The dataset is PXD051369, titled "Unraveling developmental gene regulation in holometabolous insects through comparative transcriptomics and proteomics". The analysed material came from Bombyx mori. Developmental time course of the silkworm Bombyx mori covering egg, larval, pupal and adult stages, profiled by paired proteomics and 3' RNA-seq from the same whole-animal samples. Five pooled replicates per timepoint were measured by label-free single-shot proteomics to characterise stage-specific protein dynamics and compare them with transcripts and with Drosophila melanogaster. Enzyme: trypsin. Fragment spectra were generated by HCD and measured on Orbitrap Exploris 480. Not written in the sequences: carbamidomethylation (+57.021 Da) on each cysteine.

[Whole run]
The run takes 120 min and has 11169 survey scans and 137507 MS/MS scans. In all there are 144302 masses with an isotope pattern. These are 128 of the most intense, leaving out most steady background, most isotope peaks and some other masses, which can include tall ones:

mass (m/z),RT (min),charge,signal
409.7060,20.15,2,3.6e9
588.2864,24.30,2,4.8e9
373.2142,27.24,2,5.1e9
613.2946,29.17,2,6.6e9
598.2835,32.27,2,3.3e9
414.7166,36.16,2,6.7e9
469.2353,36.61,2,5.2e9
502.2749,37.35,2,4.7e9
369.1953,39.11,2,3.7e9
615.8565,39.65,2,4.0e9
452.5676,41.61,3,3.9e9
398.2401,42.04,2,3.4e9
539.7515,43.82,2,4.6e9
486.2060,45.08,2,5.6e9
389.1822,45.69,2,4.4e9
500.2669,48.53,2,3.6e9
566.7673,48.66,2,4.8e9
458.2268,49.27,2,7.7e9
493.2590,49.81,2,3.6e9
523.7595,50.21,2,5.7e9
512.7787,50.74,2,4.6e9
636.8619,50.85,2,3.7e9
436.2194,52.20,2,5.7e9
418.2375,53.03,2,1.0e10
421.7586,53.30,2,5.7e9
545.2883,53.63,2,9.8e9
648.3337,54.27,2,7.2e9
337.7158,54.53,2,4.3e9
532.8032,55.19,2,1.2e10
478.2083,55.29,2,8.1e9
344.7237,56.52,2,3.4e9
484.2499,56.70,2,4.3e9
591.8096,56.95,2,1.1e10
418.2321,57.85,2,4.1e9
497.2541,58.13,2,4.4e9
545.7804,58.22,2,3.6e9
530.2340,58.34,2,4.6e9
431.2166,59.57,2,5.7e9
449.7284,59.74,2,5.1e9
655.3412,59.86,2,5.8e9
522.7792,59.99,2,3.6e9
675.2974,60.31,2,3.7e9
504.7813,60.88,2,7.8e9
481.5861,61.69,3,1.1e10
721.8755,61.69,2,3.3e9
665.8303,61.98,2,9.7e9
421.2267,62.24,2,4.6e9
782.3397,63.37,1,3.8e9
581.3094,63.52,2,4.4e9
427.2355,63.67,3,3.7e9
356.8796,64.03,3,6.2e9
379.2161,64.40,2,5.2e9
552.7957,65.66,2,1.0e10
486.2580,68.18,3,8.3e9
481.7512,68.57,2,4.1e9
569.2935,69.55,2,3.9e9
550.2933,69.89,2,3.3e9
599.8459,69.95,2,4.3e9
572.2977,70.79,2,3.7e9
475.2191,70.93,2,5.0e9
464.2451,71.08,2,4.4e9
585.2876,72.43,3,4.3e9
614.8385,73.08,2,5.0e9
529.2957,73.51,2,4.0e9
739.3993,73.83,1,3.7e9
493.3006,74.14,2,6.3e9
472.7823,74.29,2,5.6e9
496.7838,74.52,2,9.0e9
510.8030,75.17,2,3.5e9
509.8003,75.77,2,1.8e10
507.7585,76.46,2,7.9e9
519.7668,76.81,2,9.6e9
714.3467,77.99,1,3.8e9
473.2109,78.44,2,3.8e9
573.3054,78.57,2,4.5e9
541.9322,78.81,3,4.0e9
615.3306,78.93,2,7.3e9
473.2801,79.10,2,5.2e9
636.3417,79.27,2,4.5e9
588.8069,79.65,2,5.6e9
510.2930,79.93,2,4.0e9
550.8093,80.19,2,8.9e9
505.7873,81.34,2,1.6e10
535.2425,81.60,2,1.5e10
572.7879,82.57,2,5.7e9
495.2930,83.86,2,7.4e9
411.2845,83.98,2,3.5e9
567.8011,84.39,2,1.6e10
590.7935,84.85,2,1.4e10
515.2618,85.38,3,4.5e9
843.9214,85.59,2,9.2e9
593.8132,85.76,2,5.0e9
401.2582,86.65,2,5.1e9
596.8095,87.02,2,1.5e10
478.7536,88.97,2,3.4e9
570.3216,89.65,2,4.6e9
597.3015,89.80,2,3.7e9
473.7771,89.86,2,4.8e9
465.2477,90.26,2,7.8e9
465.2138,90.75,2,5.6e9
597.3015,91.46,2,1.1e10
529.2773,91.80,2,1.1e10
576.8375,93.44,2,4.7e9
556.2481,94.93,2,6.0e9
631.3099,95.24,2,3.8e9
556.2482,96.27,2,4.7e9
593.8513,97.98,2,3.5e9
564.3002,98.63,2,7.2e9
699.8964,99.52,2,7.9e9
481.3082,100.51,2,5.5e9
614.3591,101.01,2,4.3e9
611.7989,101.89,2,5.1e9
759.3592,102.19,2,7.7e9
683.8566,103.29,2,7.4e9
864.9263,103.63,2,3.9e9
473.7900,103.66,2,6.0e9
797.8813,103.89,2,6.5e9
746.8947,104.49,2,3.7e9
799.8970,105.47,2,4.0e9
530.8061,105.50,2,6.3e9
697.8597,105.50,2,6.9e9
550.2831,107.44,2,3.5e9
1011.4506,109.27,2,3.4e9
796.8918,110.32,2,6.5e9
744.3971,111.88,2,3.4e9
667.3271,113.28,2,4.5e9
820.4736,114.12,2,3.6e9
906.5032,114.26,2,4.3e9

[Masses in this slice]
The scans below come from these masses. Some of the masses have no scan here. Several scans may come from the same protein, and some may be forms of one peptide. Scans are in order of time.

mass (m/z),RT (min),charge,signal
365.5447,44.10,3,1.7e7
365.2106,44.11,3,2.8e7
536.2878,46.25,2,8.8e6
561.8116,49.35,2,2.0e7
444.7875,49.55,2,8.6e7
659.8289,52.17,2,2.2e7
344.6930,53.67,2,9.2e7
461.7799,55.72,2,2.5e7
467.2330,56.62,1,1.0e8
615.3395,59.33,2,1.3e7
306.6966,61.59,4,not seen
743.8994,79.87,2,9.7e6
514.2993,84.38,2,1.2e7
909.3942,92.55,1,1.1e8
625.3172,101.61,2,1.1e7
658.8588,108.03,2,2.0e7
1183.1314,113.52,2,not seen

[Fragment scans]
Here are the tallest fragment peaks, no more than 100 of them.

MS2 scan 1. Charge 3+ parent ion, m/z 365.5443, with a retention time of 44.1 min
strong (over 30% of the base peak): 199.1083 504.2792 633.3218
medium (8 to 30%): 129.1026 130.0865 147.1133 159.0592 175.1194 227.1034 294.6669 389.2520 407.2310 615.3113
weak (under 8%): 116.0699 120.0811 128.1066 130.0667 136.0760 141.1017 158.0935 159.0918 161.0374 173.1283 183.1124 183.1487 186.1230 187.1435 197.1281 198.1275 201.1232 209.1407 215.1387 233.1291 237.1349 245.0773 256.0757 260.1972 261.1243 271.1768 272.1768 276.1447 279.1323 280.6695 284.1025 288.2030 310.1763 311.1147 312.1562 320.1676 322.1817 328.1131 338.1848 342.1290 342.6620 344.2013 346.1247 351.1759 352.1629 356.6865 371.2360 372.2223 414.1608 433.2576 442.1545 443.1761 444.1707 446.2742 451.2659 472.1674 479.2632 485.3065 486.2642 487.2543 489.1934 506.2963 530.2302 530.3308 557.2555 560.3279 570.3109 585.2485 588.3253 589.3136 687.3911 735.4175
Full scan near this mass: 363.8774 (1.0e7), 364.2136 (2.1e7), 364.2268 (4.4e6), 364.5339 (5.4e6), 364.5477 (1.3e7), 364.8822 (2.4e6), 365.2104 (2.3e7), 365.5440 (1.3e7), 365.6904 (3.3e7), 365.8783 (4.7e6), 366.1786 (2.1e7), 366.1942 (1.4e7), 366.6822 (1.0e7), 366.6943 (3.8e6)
Suggested sequence: HVTIHVPYK selected as M+1
Est. probability: 99%
Source protein: Cyclic nucleotide-binding domain-containing protein (A0A8R2QYY5)
Ion assignments: 129.1026 is y1-H2O, 130.0865 is y1-NH3, 147.1133 is y1, 294.6669 is b5^2+, 407.2310 is y3, 451.2659 is b4, 237.1349 is b2, 433.2576 is b4-H2O, 310.1763 is y2, 136.0760 is imm(Y), 588.3253 is b5, 338.1848 is b3, 209.1407 is a2, 344.2013 is b6^2+, 560.3279 is a5, 322.1817 is y5^2+, 320.1676 is b3-H2O, 506.2963 is y4, 570.3109 is b5-H2O, 687.3911 is b6

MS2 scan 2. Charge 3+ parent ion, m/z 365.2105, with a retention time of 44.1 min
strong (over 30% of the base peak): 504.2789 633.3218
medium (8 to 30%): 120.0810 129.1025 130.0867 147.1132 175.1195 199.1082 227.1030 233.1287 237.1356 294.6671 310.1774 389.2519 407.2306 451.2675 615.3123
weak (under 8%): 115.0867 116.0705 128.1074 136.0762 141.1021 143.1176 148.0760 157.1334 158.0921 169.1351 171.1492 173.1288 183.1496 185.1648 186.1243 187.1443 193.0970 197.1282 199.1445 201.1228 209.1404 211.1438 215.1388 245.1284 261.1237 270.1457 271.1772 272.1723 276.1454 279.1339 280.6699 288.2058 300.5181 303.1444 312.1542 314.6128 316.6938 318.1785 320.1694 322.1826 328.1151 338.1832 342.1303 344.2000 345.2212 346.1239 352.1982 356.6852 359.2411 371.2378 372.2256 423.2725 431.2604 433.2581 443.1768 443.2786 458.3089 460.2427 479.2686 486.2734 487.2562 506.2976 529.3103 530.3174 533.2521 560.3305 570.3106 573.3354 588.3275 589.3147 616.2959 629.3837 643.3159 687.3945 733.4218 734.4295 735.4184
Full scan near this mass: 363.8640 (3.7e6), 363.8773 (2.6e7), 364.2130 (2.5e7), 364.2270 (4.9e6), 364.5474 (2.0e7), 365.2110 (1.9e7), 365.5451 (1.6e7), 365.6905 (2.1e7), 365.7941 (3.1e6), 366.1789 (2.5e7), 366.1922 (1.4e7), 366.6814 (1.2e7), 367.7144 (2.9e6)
Suggested sequence: HVTIHVPYK
Est. probability: 99%
Source protein: Cyclic nucleotide-binding domain-containing protein (A0A8R2QYY5)
Ion assignments: 294.6671 is b5^2+, 129.1025 is y1-H2O, 407.2306 is y3, 147.1132 is y1, 451.2675 is b4, 237.1356 is b2, 130.0867 is y1-NH3, 310.1774 is y2, 136.0762 is imm(Y), 433.2581 is b4-H2O, 588.3275 is b5, 338.1832 is b3, 209.1404 is a2, 320.1694 is b3-H2O, 560.3305 is a5, 344.2000 is b6^2+, 423.2725 is a4, 506.2976 is y4, 352.1982 is TIH internal, 322.1826 is y5^2+, 570.3106 is b5-H2O, 687.3945 is b6

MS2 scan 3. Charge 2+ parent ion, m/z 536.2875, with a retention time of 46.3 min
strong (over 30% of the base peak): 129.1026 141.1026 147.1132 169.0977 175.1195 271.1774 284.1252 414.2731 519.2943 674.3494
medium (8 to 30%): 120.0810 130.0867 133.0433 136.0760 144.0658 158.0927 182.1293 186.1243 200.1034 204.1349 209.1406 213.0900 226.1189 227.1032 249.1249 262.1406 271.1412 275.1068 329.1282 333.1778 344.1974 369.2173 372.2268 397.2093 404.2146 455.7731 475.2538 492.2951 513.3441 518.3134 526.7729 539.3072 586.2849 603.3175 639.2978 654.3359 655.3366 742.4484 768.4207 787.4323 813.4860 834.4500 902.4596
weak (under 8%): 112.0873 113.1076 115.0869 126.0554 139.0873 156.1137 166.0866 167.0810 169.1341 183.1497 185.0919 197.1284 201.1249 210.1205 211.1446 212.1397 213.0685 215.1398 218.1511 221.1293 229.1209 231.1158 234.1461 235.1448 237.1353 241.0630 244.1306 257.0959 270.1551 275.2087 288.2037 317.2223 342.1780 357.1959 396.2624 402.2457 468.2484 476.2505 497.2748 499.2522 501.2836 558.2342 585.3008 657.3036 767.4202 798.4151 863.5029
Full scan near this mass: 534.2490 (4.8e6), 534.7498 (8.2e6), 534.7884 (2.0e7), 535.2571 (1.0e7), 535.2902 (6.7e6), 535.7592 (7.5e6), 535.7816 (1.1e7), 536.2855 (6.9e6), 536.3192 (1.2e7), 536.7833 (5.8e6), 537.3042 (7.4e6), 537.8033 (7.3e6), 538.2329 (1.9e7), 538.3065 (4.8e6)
Suggested sequence: CPATQVPLGK selected as M+1
Est. probability: 99%
Source protein: Amidase domain-containing protein (A0A8R2M863)
Ion assignments: 129.1026 is y1-H2O, 414.2731 is y4, 147.1132 is y1, 204.1349 is y2, 130.0867 is y1-NH3, 133.0433 is a1, 329.1282 is b3, 813.4860 is y8, 742.4484 is y7, 455.7731 is y9^2+, 186.1243 is y2-H2O, 513.3441 is y5, 639.2978 is b6-H2O, 657.3036 is b6, 317.2223 is y3, 558.2342 is b5, 396.2624 is y4-H2O

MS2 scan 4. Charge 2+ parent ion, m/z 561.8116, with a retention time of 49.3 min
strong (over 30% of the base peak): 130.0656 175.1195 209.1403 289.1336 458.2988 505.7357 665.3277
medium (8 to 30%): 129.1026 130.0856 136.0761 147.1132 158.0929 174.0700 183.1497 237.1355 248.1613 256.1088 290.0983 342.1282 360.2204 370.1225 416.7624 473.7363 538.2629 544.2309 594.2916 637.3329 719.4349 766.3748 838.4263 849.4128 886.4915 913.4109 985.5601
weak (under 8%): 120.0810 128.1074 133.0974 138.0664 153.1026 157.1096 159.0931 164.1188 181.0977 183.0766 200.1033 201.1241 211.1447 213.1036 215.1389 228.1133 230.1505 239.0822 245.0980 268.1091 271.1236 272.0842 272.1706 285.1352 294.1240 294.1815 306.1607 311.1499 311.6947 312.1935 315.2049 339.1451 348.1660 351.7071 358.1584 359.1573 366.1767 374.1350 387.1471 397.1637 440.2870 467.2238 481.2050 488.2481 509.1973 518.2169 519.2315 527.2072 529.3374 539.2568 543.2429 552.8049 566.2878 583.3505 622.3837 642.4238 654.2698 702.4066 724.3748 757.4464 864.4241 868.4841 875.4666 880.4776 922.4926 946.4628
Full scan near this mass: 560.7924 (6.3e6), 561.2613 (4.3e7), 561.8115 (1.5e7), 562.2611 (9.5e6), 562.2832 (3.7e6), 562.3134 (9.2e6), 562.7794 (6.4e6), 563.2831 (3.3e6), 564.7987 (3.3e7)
Suggested sequence: HVEDLAPLTK
Est. probability: 99%
Source protein: Amidase domain-containing protein (A0A8R2M863)
Ion assignments: 209.1403 is a2, 665.3277 is b6, 458.2988 is y4, 237.1355 is b2, 129.1026 is y1-H2O, 248.1613 is y2, 147.1132 is y1, 886.4915 is y8, 637.3329 is a6, 130.0856 is y1-NH3, 594.2916 is b5, 985.5601 is y9, 481.2050 is b4, 312.1935 is PLT internal, 230.1505 is y2-H2O, 348.1660 is b3-H2O, 875.4666 is b8, 529.3374 is y5, 642.4238 is y6, 440.2870 is y4-H2O, 552.8049 is p-H2O^2+, 757.4464 is y7, 868.4841 is y8-H2O, 294.1815 is PLT-H2O internal, 366.1767 is b3

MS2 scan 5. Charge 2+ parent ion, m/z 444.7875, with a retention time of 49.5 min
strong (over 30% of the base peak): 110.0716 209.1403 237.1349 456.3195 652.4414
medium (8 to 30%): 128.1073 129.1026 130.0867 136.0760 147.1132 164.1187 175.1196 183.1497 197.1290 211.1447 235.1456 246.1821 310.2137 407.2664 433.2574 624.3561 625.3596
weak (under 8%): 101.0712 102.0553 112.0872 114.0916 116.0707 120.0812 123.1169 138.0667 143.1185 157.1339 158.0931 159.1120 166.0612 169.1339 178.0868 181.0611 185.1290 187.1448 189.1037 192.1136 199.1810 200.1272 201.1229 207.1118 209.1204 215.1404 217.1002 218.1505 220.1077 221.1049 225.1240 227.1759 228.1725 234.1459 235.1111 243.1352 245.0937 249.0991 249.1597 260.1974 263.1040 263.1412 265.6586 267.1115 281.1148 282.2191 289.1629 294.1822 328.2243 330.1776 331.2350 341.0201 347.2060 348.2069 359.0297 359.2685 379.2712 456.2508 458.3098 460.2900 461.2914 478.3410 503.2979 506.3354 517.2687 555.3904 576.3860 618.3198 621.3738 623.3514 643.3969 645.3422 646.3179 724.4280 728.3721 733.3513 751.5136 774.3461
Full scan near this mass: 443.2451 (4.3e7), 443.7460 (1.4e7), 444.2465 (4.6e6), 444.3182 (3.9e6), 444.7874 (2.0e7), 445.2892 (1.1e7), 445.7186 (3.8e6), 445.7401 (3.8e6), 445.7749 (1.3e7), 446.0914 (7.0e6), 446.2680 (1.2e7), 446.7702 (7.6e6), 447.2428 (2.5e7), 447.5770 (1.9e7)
Suggested sequence: HVPVPIVK
Est. probability: 99%
Source protein: Cyclic nucleotide-binding domain-containing protein (A0A8R2QYY5)
Ion assignments: 209.1403 is a2, 456.3195 is y4, 110.0716 is imm(H), 237.1349 is b2, 652.4414 is y6, 147.1132 is y1, 129.1026 is y1-H2O, 246.1821 is y2, 211.1447 is PI internal, 310.2137 is VPI internal, 433.2574 is b4, 130.0867 is y1-NH3, 407.2664 is PVPI internal, 197.1290 is VP internal, 183.1497 is PI-CO internal, 294.1822 is PVP internal, 506.3354 is PVPIV internal, 169.1339 is VP-CO internal, 643.3969 is b6, 751.5136 is y7, 265.6586 is b5^2+, 228.1725 is y2-H2O, 555.3904 is y5, 359.2685 is y3

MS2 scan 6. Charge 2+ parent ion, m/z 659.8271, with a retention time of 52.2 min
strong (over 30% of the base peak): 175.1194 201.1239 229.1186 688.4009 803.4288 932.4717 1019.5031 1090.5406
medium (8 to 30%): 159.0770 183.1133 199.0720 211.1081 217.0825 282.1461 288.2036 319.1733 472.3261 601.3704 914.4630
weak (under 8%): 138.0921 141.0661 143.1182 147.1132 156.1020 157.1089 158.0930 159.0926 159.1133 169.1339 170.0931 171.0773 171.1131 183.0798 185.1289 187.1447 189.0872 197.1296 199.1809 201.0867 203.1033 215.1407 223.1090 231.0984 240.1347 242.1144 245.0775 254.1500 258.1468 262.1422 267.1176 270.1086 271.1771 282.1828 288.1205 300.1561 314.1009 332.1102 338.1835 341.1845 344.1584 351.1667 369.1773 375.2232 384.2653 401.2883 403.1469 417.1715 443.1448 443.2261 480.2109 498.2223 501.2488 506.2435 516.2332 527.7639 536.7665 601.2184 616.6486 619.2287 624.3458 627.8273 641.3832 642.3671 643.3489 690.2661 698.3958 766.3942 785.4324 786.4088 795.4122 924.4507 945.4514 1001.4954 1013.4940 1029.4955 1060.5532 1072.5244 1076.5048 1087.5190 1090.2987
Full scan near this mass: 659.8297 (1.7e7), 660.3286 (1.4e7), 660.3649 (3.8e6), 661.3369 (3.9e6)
Suggested sequence: EVASEDSEAIIR
Est. probability: 99%
Source protein: Amidase domain-containing protein (A0A8R2M863)
Ion assignments: 201.1239 is a2, 1090.5406 is y10, 1019.5031 is y9, 803.4288 is y7, 688.4009 is y6, 932.4717 is y8, 229.1186 is b2, 175.1194 is y1, 472.3261 is y4, 211.1081 is b2-H2O, 282.1461 is b3-H2O, 601.3704 is y5, 288.2036 is y2, 217.0825 is SE internal, 199.0720 is SE-H2O internal, 914.4630 is y8-H2O, 159.0770 is AS internal, 401.2883 is y3, 189.0872 is SE-CO internal, 332.1102 is SED internal, 1072.5244 is y10-H2O, 369.1773 is b4-H2O, 141.0661 is AS-H2O internal, 1001.4954 is y9-H2O, 300.1561 is b3, 270.1086 is ASE-H2O internal, 403.1469 is ASED internal, 158.0930 is y1-NH3, 271.1771 is y2-NH3, 171.1131 is VA internal, 288.1205 is ASE internal, 143.1182 is VA-CO internal, 240.1347 is VAS-H2O internal, 258.1468 is VAS internal, 314.1009 is SED-H2O internal, 498.2223 is b5-H2O, 245.0775 is ED internal, 786.4088 is y7-NH3, 536.7665 is y10-H2O^2+, 157.1089 is y1-H2O, 516.2332 is b5, 185.1289 is AI internal, 201.0867 is EA internal, 501.2488 is y9-H2O^2+, 384.2653 is y3-NH3

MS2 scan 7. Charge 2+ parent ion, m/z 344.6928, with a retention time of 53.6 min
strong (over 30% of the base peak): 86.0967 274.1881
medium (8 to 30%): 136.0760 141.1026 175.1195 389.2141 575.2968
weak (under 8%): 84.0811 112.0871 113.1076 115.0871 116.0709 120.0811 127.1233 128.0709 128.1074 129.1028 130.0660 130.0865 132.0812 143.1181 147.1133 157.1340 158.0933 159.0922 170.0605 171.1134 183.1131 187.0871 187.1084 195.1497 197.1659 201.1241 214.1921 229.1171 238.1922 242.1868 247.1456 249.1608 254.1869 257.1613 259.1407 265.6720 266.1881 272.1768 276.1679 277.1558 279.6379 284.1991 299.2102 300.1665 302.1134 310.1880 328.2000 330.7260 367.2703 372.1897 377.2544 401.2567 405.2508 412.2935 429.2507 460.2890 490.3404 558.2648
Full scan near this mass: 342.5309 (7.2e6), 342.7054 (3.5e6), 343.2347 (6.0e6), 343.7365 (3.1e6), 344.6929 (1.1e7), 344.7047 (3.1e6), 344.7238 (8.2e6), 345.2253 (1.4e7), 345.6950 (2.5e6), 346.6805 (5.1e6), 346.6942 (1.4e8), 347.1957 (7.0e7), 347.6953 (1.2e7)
Suggested sequence: no confident match

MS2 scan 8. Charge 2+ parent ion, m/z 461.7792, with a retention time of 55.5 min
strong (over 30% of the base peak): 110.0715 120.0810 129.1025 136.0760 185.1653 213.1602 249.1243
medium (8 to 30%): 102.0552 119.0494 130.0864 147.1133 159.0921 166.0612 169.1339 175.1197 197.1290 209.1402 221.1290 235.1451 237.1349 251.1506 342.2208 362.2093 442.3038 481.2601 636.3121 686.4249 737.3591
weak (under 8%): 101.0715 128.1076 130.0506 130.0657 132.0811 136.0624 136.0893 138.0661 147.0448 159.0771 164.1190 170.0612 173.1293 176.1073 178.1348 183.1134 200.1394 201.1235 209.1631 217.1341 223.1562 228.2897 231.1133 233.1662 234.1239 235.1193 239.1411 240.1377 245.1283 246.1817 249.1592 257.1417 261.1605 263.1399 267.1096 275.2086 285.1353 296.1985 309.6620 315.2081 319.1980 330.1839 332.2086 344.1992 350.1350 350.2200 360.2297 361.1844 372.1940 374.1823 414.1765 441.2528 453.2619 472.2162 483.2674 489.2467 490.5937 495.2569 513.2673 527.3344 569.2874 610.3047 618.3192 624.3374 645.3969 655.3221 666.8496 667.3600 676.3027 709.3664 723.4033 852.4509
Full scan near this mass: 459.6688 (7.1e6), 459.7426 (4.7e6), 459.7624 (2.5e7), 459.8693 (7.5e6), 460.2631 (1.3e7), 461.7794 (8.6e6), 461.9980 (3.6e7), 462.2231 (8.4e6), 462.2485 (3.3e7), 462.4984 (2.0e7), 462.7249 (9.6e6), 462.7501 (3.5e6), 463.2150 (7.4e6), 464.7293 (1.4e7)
Suggested sequence: HVPFPVVK
Est. probability: 85%
Lower-ranked matches: something unlisted, 15%
Source protein: Cyclic nucleotide-binding domain-containing protein (A0A8R2QYY5)
Ion assignments: 110.0715 is imm(H), 120.0810 is imm(F), 129.1025 is y1-H2O, 209.1402 is a2, 147.1133 is y1, 130.0864 is y1-NH3, 237.1349 is b2, 686.4249 is y6, 481.2601 is b4, 442.3038 is y4, 344.1992 is VPF internal, 441.2528 is VPFP internal, 296.1985 is PVV internal, 246.1817 is y2, 453.2619 is p-NH3^2+, 330.1839 is b6-H2O^2+

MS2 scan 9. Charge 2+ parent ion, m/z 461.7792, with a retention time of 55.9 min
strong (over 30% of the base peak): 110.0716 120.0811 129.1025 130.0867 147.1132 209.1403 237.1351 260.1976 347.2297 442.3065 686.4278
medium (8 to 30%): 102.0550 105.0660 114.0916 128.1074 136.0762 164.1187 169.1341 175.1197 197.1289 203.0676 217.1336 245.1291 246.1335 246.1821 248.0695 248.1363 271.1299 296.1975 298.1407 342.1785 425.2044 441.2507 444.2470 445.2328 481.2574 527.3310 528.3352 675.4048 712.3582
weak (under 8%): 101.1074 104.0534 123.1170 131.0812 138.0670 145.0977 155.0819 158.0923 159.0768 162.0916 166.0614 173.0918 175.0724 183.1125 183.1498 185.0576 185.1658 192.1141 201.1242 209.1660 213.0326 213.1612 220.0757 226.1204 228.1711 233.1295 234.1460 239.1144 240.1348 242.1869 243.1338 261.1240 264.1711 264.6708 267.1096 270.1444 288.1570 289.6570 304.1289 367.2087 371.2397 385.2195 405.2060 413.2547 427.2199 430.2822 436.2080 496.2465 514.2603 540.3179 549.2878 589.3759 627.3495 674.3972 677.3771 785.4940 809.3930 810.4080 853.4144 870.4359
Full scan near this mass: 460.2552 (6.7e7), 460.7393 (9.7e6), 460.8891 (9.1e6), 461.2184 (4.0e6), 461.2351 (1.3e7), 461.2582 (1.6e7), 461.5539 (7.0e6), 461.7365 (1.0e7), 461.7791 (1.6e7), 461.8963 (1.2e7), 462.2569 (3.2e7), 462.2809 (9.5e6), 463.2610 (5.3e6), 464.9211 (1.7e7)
The same precursor as scan 8 and at about the same time. The peaks in common include scan 8's b2, b4, y1, y2, y4 and y6.
Suggested sequence: HVPFPVVK
Est. probability: 99%
Source protein: Cyclic nucleotide-binding domain-containing protein (A0A8R2QYY5)
Ion assignments: 209.1403 is a2, 147.1132 is y1, 129.1025 is y1-H2O, 110.0716 is imm(H), 237.1351 is b2, 130.0867 is y1-NH3, 442.3065 is y4, 120.0811 is imm(F), 686.4278 is y6, 441.2507 is VPFP internal, 481.2574 is b4, 296.1975 is PVV internal, 246.1821 is y2, 540.3179 is PFPVV internal, 589.3759 is y5, 289.6570 is b5^2+, 101.1074 is imm(K), 677.3771 is b6, 228.1711 is y2-H2O, 785.4940 is y7

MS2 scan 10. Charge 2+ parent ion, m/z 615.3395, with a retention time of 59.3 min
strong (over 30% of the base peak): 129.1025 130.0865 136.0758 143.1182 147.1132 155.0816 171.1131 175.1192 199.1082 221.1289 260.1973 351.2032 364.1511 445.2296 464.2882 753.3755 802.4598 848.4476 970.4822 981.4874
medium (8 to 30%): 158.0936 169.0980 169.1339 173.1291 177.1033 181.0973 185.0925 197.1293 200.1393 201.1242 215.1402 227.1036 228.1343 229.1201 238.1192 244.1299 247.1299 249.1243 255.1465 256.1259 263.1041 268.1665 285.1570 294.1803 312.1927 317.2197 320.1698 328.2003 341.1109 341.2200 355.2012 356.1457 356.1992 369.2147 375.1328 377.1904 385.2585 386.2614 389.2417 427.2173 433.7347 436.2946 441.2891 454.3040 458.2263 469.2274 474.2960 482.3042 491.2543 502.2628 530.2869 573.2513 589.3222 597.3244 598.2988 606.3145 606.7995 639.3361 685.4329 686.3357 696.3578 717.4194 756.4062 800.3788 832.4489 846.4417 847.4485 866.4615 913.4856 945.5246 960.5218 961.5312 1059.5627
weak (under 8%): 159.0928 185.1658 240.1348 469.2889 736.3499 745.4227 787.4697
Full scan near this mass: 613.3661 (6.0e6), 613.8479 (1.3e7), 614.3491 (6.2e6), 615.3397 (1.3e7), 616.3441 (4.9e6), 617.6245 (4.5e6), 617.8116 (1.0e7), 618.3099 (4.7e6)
Suggested sequence: GLNLDKDVDIK
Est. probability: 99%
Source protein: Amidase domain-containing protein (A0A8R2M863)
Ion assignments: 147.1132 is y1, 129.1025 is y1-H2O, 260.1973 is y2, 143.1182 is a2, 130.0865 is y1-NH3, 171.1131 is b2, 970.4822 is b9, 832.4489 is y7, 285.1570 is b3, 341.2200 is LNL internal, 945.5246 is y8, 717.4194 is y6, 1059.5627 is y9, 474.2960 is y4, 458.2263 is DKDV internal, 589.3222 is y5, 530.2869 is y9^2+

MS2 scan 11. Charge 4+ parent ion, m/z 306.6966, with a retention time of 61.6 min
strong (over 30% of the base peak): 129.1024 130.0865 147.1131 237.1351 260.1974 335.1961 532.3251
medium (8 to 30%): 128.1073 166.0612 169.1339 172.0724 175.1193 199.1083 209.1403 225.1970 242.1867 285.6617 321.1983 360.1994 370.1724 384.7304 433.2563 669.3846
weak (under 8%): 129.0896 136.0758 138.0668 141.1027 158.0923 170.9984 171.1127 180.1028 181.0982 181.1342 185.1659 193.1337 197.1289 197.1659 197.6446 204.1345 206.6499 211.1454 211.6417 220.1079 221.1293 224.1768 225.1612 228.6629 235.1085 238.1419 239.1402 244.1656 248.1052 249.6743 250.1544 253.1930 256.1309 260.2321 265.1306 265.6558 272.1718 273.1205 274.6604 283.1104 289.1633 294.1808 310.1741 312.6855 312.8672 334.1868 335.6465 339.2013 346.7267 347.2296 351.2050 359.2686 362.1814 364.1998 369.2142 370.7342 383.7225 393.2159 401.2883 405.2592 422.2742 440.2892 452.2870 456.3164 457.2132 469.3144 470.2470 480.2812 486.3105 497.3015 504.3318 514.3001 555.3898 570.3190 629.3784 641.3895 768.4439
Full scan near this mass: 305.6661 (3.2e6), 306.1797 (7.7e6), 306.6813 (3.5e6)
Suggested sequence: VHVPVHVPVIK
Est. probability: 99%
Source protein: Cyclic nucleotide-binding domain-containing protein (A0A8R2QYY5)
Ion assignments: 335.1961 is b6^2+, 147.1131 is y1, 129.1024 is y1-H2O, 130.0865 is y1-NH3, 237.1351 is b2, 532.3251 is b5, 260.1974 is y2, 384.7304 is b7^2+, 433.2563 is b4, 669.3846 is b6, 242.1867 is y2-H2O, 209.1403 is a2, 169.1339 is VP-CO internal, 334.1868 is HVP internal, 197.1289 is VP internal, 456.3164 is y4, 504.3318 is a5, 405.2592 is a4, 228.6629 is y4^2+, 641.3895 is a6, 346.7267 is y6^2+, 359.2686 is y3, 629.3784 is PVHVPV internal, 555.3898 is y5

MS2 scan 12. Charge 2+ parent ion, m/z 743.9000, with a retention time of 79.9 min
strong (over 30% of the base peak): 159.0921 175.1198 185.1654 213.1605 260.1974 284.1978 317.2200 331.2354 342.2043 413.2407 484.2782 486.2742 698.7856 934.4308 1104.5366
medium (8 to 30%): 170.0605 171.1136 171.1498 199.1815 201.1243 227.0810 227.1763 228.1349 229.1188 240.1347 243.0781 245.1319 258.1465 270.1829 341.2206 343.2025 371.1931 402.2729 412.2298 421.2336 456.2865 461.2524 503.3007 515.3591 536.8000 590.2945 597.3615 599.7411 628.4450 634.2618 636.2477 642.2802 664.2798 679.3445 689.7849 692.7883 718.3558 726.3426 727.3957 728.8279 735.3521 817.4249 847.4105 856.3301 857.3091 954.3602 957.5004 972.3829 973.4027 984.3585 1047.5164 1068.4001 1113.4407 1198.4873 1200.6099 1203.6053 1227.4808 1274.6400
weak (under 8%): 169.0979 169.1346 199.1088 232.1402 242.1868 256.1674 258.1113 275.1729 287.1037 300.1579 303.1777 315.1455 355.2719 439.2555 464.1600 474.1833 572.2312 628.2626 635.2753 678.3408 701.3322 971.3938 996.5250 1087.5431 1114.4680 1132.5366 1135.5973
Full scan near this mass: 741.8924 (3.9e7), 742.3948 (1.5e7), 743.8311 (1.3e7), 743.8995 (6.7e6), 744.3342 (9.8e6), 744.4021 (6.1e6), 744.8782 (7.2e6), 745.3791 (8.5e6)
Suggested sequence: LVAVGLSEQEWQK
Est. probability: 99%
Source protein: Amidase domain-containing protein (A0A8R2M863)
Ion assignments: 185.1654 is a2, 213.1605 is b2, 284.1978 is b3, 1104.5366 is y9, 159.0921 is imm(W), 934.4308 is y7, 1274.6400 is y11, 461.2524 is y3, 1203.6053 is y10, 228.1349 is AVG internal, 1047.5164 is y8, 590.2945 is y4, 718.3558 is y5, 341.2206 is AVGL internal, 258.1465 is y2-NH3, 270.1829 is VAV internal, 701.3322 is y5-NH3, 474.1833 is SEQE internal, 275.1729 is y2

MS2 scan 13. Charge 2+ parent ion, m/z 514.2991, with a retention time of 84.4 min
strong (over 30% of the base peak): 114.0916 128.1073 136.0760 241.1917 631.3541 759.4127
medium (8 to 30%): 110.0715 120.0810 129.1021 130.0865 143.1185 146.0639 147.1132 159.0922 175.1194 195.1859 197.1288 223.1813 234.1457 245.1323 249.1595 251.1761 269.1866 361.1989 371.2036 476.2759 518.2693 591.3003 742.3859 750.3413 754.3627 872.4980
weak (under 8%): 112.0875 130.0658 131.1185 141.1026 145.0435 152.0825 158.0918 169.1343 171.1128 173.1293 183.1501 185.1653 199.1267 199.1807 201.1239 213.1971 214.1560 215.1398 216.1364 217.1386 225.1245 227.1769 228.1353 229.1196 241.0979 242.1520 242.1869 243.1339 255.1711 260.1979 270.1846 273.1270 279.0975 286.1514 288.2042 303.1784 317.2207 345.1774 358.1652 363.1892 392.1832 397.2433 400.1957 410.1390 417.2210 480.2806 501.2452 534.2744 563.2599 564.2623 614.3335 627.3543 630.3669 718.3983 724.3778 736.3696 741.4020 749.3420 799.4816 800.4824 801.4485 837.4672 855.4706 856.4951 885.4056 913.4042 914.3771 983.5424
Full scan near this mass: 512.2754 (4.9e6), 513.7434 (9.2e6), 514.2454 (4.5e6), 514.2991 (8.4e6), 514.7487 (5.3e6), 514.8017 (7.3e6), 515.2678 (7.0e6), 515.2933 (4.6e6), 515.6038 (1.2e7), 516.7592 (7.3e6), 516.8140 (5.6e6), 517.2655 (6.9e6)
Suggested sequence: KPIPDLESK selected as M+1
Est. probability: 85%
Lower-ranked matches: something unlisted, 15%
Source protein: Amidase domain-containing protein (A0A8R2M863)
Ion assignments: 129.1021 is y1-H2O, 147.1132 is y1, 234.1457 is y2, 130.0865 is y1-NH3, 591.3003 is y5, 476.2759 is y4, 363.1892 is y3, 345.1774 is y3-H2O, 216.1364 is y2-H2O

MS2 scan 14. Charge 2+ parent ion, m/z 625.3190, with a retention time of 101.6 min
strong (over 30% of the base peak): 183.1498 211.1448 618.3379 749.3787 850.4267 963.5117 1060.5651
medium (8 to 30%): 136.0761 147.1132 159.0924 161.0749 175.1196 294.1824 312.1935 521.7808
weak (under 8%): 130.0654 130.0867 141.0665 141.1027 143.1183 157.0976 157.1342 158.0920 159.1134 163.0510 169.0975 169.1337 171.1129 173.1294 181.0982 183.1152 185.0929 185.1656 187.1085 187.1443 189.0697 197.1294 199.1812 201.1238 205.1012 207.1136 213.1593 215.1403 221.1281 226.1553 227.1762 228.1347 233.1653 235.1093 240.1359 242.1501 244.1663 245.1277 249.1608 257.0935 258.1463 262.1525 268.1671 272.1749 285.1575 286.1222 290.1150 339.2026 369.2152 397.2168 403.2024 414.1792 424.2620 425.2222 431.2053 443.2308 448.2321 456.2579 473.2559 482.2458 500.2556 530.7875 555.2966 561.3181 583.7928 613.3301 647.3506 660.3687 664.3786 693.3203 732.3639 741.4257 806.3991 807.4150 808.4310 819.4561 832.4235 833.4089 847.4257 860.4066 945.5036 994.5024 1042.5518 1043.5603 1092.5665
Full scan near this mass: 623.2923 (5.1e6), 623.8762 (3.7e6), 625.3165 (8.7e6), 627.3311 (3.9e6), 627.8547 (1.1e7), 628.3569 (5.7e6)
Suggested sequence: GMPLTMGLWSR selected as M+1
Est. probability: 99%
Source protein: Amidase domain-containing protein (A0A8R2M863)
Ion assignments: 850.4267 is y7, 183.1498 is PL-CO internal, 618.3379 is y5, 1060.5651 is y9, 749.3787 is y6, 963.5117 is y8, 211.1448 is PL internal, 175.1196 is y1, 161.0749 is a2, 312.1935 is PLT internal, 521.7808 is y9-H2O^2+, 159.0924 is imm(W), 294.1824 is PLT-H2O internal, 530.7875 is y9^2+, 448.2321 is y3, 189.0697 is b2, 143.1183 is GL-CO internal, 561.3181 is y4, 215.1403 is LT internal, 286.1222 is b3, 262.1525 is y2, 945.5036 is y8-H2O, 431.2053 is y3-NH3, 832.4235 is y7-H2O, 171.1129 is GL internal, 187.1443 is LT-CO internal, 197.1294 is LT-H2O internal, 245.1277 is y2-NH3, 158.0920 is y1-NH3, 1043.5603 is y9-H2O 13C, 473.2559 is y8-H2O^2+, 403.2024 is LTMG internal, 1042.5518 is y9-H2O, 482.2458 is b5-H2O, 500.2556 is b5, 443.2308 is MPLT internal

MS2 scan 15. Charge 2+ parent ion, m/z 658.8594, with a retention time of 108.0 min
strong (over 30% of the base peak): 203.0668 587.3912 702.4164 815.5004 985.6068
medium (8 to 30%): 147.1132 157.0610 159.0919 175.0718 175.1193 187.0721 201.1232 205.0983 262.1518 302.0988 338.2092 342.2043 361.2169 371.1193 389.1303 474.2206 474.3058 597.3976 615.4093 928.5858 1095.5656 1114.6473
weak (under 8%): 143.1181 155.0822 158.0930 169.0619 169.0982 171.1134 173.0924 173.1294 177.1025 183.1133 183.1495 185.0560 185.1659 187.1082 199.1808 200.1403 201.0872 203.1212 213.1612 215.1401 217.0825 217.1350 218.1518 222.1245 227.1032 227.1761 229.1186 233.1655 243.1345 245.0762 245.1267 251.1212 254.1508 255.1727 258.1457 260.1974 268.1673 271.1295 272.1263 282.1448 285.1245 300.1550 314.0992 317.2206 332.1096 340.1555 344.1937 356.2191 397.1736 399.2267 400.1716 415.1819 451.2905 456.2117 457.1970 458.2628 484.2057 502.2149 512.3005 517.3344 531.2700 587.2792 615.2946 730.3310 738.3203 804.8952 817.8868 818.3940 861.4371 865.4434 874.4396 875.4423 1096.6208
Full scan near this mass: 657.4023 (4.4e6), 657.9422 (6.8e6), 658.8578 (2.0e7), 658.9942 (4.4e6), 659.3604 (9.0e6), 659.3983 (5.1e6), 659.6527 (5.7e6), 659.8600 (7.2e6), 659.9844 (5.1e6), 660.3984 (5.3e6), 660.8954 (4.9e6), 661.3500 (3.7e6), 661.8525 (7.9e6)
Suggested sequence: SDEGLLDIIVSR
Est. probability: 99%
Source protein: Prpk-binding protein (A0A8R1WJ75)
Ion assignments: 815.5004 is y7, 702.4164 is y6, 203.0668 is b2, 985.6068 is y9, 587.3912 is y5, 474.3058 is y4, 175.1193 is y1, 928.5858 is y8, 389.1303 is b4, 175.0718 is a2, 361.2169 is y3, 474.2206 is a5, 187.0721 is EG internal, 262.1518 is y2, 1114.6473 is y10, 371.1193 is b4-H2O, 302.0988 is DEG internal, 342.2043 is LLD internal, 201.1232 is LD-CO internal, 245.0762 is DE internal, 332.1096 is b3, 502.2149 is b5, 484.2057 is b5-H2O, 300.1550 is EGL internal, 171.1134 is GL internal, 229.1186 is LD internal, 143.1181 is GL-CO internal, 245.1267 is y2-NH3, 185.0560 is b2-H2O, 213.1612 is IV internal, 187.1082 is VS internal, 344.1937 is y3-NH3, 199.1808 is LL-CO internal, 169.0619 is EG-H2O internal, 314.0992 is b3-H2O, 282.1448 is EGL-H2O internal, 415.1819 is DEGL internal, 169.0982 is VS-H2O internal, 185.1659 is IV-CO internal, 730.3310 is b7, 227.1761 is LL internal, 158.0930 is y1-NH3, 399.2267 is GLLD internal, 615.2946 is b6, 217.0825 is DE-CO internal

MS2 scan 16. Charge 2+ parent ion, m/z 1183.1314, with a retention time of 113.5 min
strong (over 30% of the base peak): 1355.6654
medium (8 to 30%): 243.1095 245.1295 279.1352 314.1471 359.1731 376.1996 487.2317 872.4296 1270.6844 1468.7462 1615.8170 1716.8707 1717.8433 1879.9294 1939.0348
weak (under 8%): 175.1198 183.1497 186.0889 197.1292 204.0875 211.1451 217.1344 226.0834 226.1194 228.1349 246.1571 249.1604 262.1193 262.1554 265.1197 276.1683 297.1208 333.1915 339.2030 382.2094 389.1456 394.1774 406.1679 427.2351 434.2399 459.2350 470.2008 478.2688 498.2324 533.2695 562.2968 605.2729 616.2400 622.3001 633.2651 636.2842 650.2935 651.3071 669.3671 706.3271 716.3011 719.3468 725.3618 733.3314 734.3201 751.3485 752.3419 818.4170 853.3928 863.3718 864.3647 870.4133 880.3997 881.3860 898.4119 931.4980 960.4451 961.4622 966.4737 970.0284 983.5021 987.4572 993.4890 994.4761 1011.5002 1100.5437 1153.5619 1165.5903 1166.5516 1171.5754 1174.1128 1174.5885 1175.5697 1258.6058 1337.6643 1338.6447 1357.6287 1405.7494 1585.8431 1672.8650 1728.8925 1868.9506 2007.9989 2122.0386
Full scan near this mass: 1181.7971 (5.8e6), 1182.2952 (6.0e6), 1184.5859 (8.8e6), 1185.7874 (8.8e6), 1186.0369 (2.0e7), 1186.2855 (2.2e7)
Suggested sequence: NAGAIPIGSSNLPELLVWQETR
Est. probability: 99%
Source protein: Amidase domain-containing protein (A0A8R2M863)
Ion assignments: 314.1471 is b4, 1939.0348 is y17, 243.1095 is b3, 1270.6844 is y10, 175.1198 is y1, 186.0889 is b2, 1728.8925 is y15, 719.3468 is y5, 970.0284 is y17^2+, 818.4170 is y6, 427.2351 is b5, 931.4980 is y7, 533.2695 is y4, 1174.1128 is p-H2O^2+, 297.1208 is b4-NH3, 276.1683 is y2, 226.0834 is b3-NH3

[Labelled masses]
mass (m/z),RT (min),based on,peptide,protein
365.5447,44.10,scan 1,HVTIHVPYK selected as M+1,Cyclic nucleotide-binding domain-containing protein (A0A8R2QYY5)
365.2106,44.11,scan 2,HVTIHVPYK,Cyclic nucleotide-binding domain-containing protein (A0A8R2QYY5)
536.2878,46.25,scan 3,CPATQVPLGK selected as M+1,Amidase domain-containing protein (A0A8R2M863)
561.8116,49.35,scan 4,HVEDLAPLTK,Amidase domain-containing protein (A0A8R2M863)
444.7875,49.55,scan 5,HVPVPIVK,Cyclic nucleotide-binding domain-containing protein (A0A8R2QYY5)
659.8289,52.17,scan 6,EVASEDSEAIIR,Amidase domain-containing protein (A0A8R2M863)
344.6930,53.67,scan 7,unknown,-
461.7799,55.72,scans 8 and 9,HVPFPVVK,Cyclic nucleotide-binding domain-containing protein (A0A8R2QYY5)
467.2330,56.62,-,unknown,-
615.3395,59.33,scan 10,GLNLDKDVDIK,Amidase domain-containing protein (A0A8R2M863)
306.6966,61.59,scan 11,VHVPVHVPVIK,Cyclic nucleotide-binding domain-containing protein (A0A8R2QYY5)
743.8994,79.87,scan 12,LVAVGLSEQEWQK,Amidase domain-containing protein (A0A8R2M863)
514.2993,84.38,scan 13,KPIPDLESK selected as M+1,Amidase domain-containing protein (A0A8R2M863)
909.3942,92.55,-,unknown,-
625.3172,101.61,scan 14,GMPLTMGLWSR selected as M+1,Amidase domain-containing protein (A0A8R2M863)
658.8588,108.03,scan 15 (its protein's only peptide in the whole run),SDEGLLDIIVSR,Prpk-binding protein (A0A8R1WJ75) (rests on one peptide)
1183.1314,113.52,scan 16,NAGAIPIGSSNLPELLVWQETR,Amidase domain-containing protein (A0A8R2M863)

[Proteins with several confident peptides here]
- Scans 1, 2, 5, 8, 9 and 11: 4 peptides of Cyclic nucleotide-binding domain-containing protein (A0A8R2QYY5). These scans cover residues 536-544, 556-566 and 579-594 of its 631 residues.
- Scans 3, 4, 6, 10, 12, 13, 14 and 16: 8 peptides of Amidase domain-containing protein (A0A8R2M863). These scans cover residues 41-49, 110-122, 140-150, 153-164, 167-188, 276-285, 294-304 and 476-485 of its 527 residues.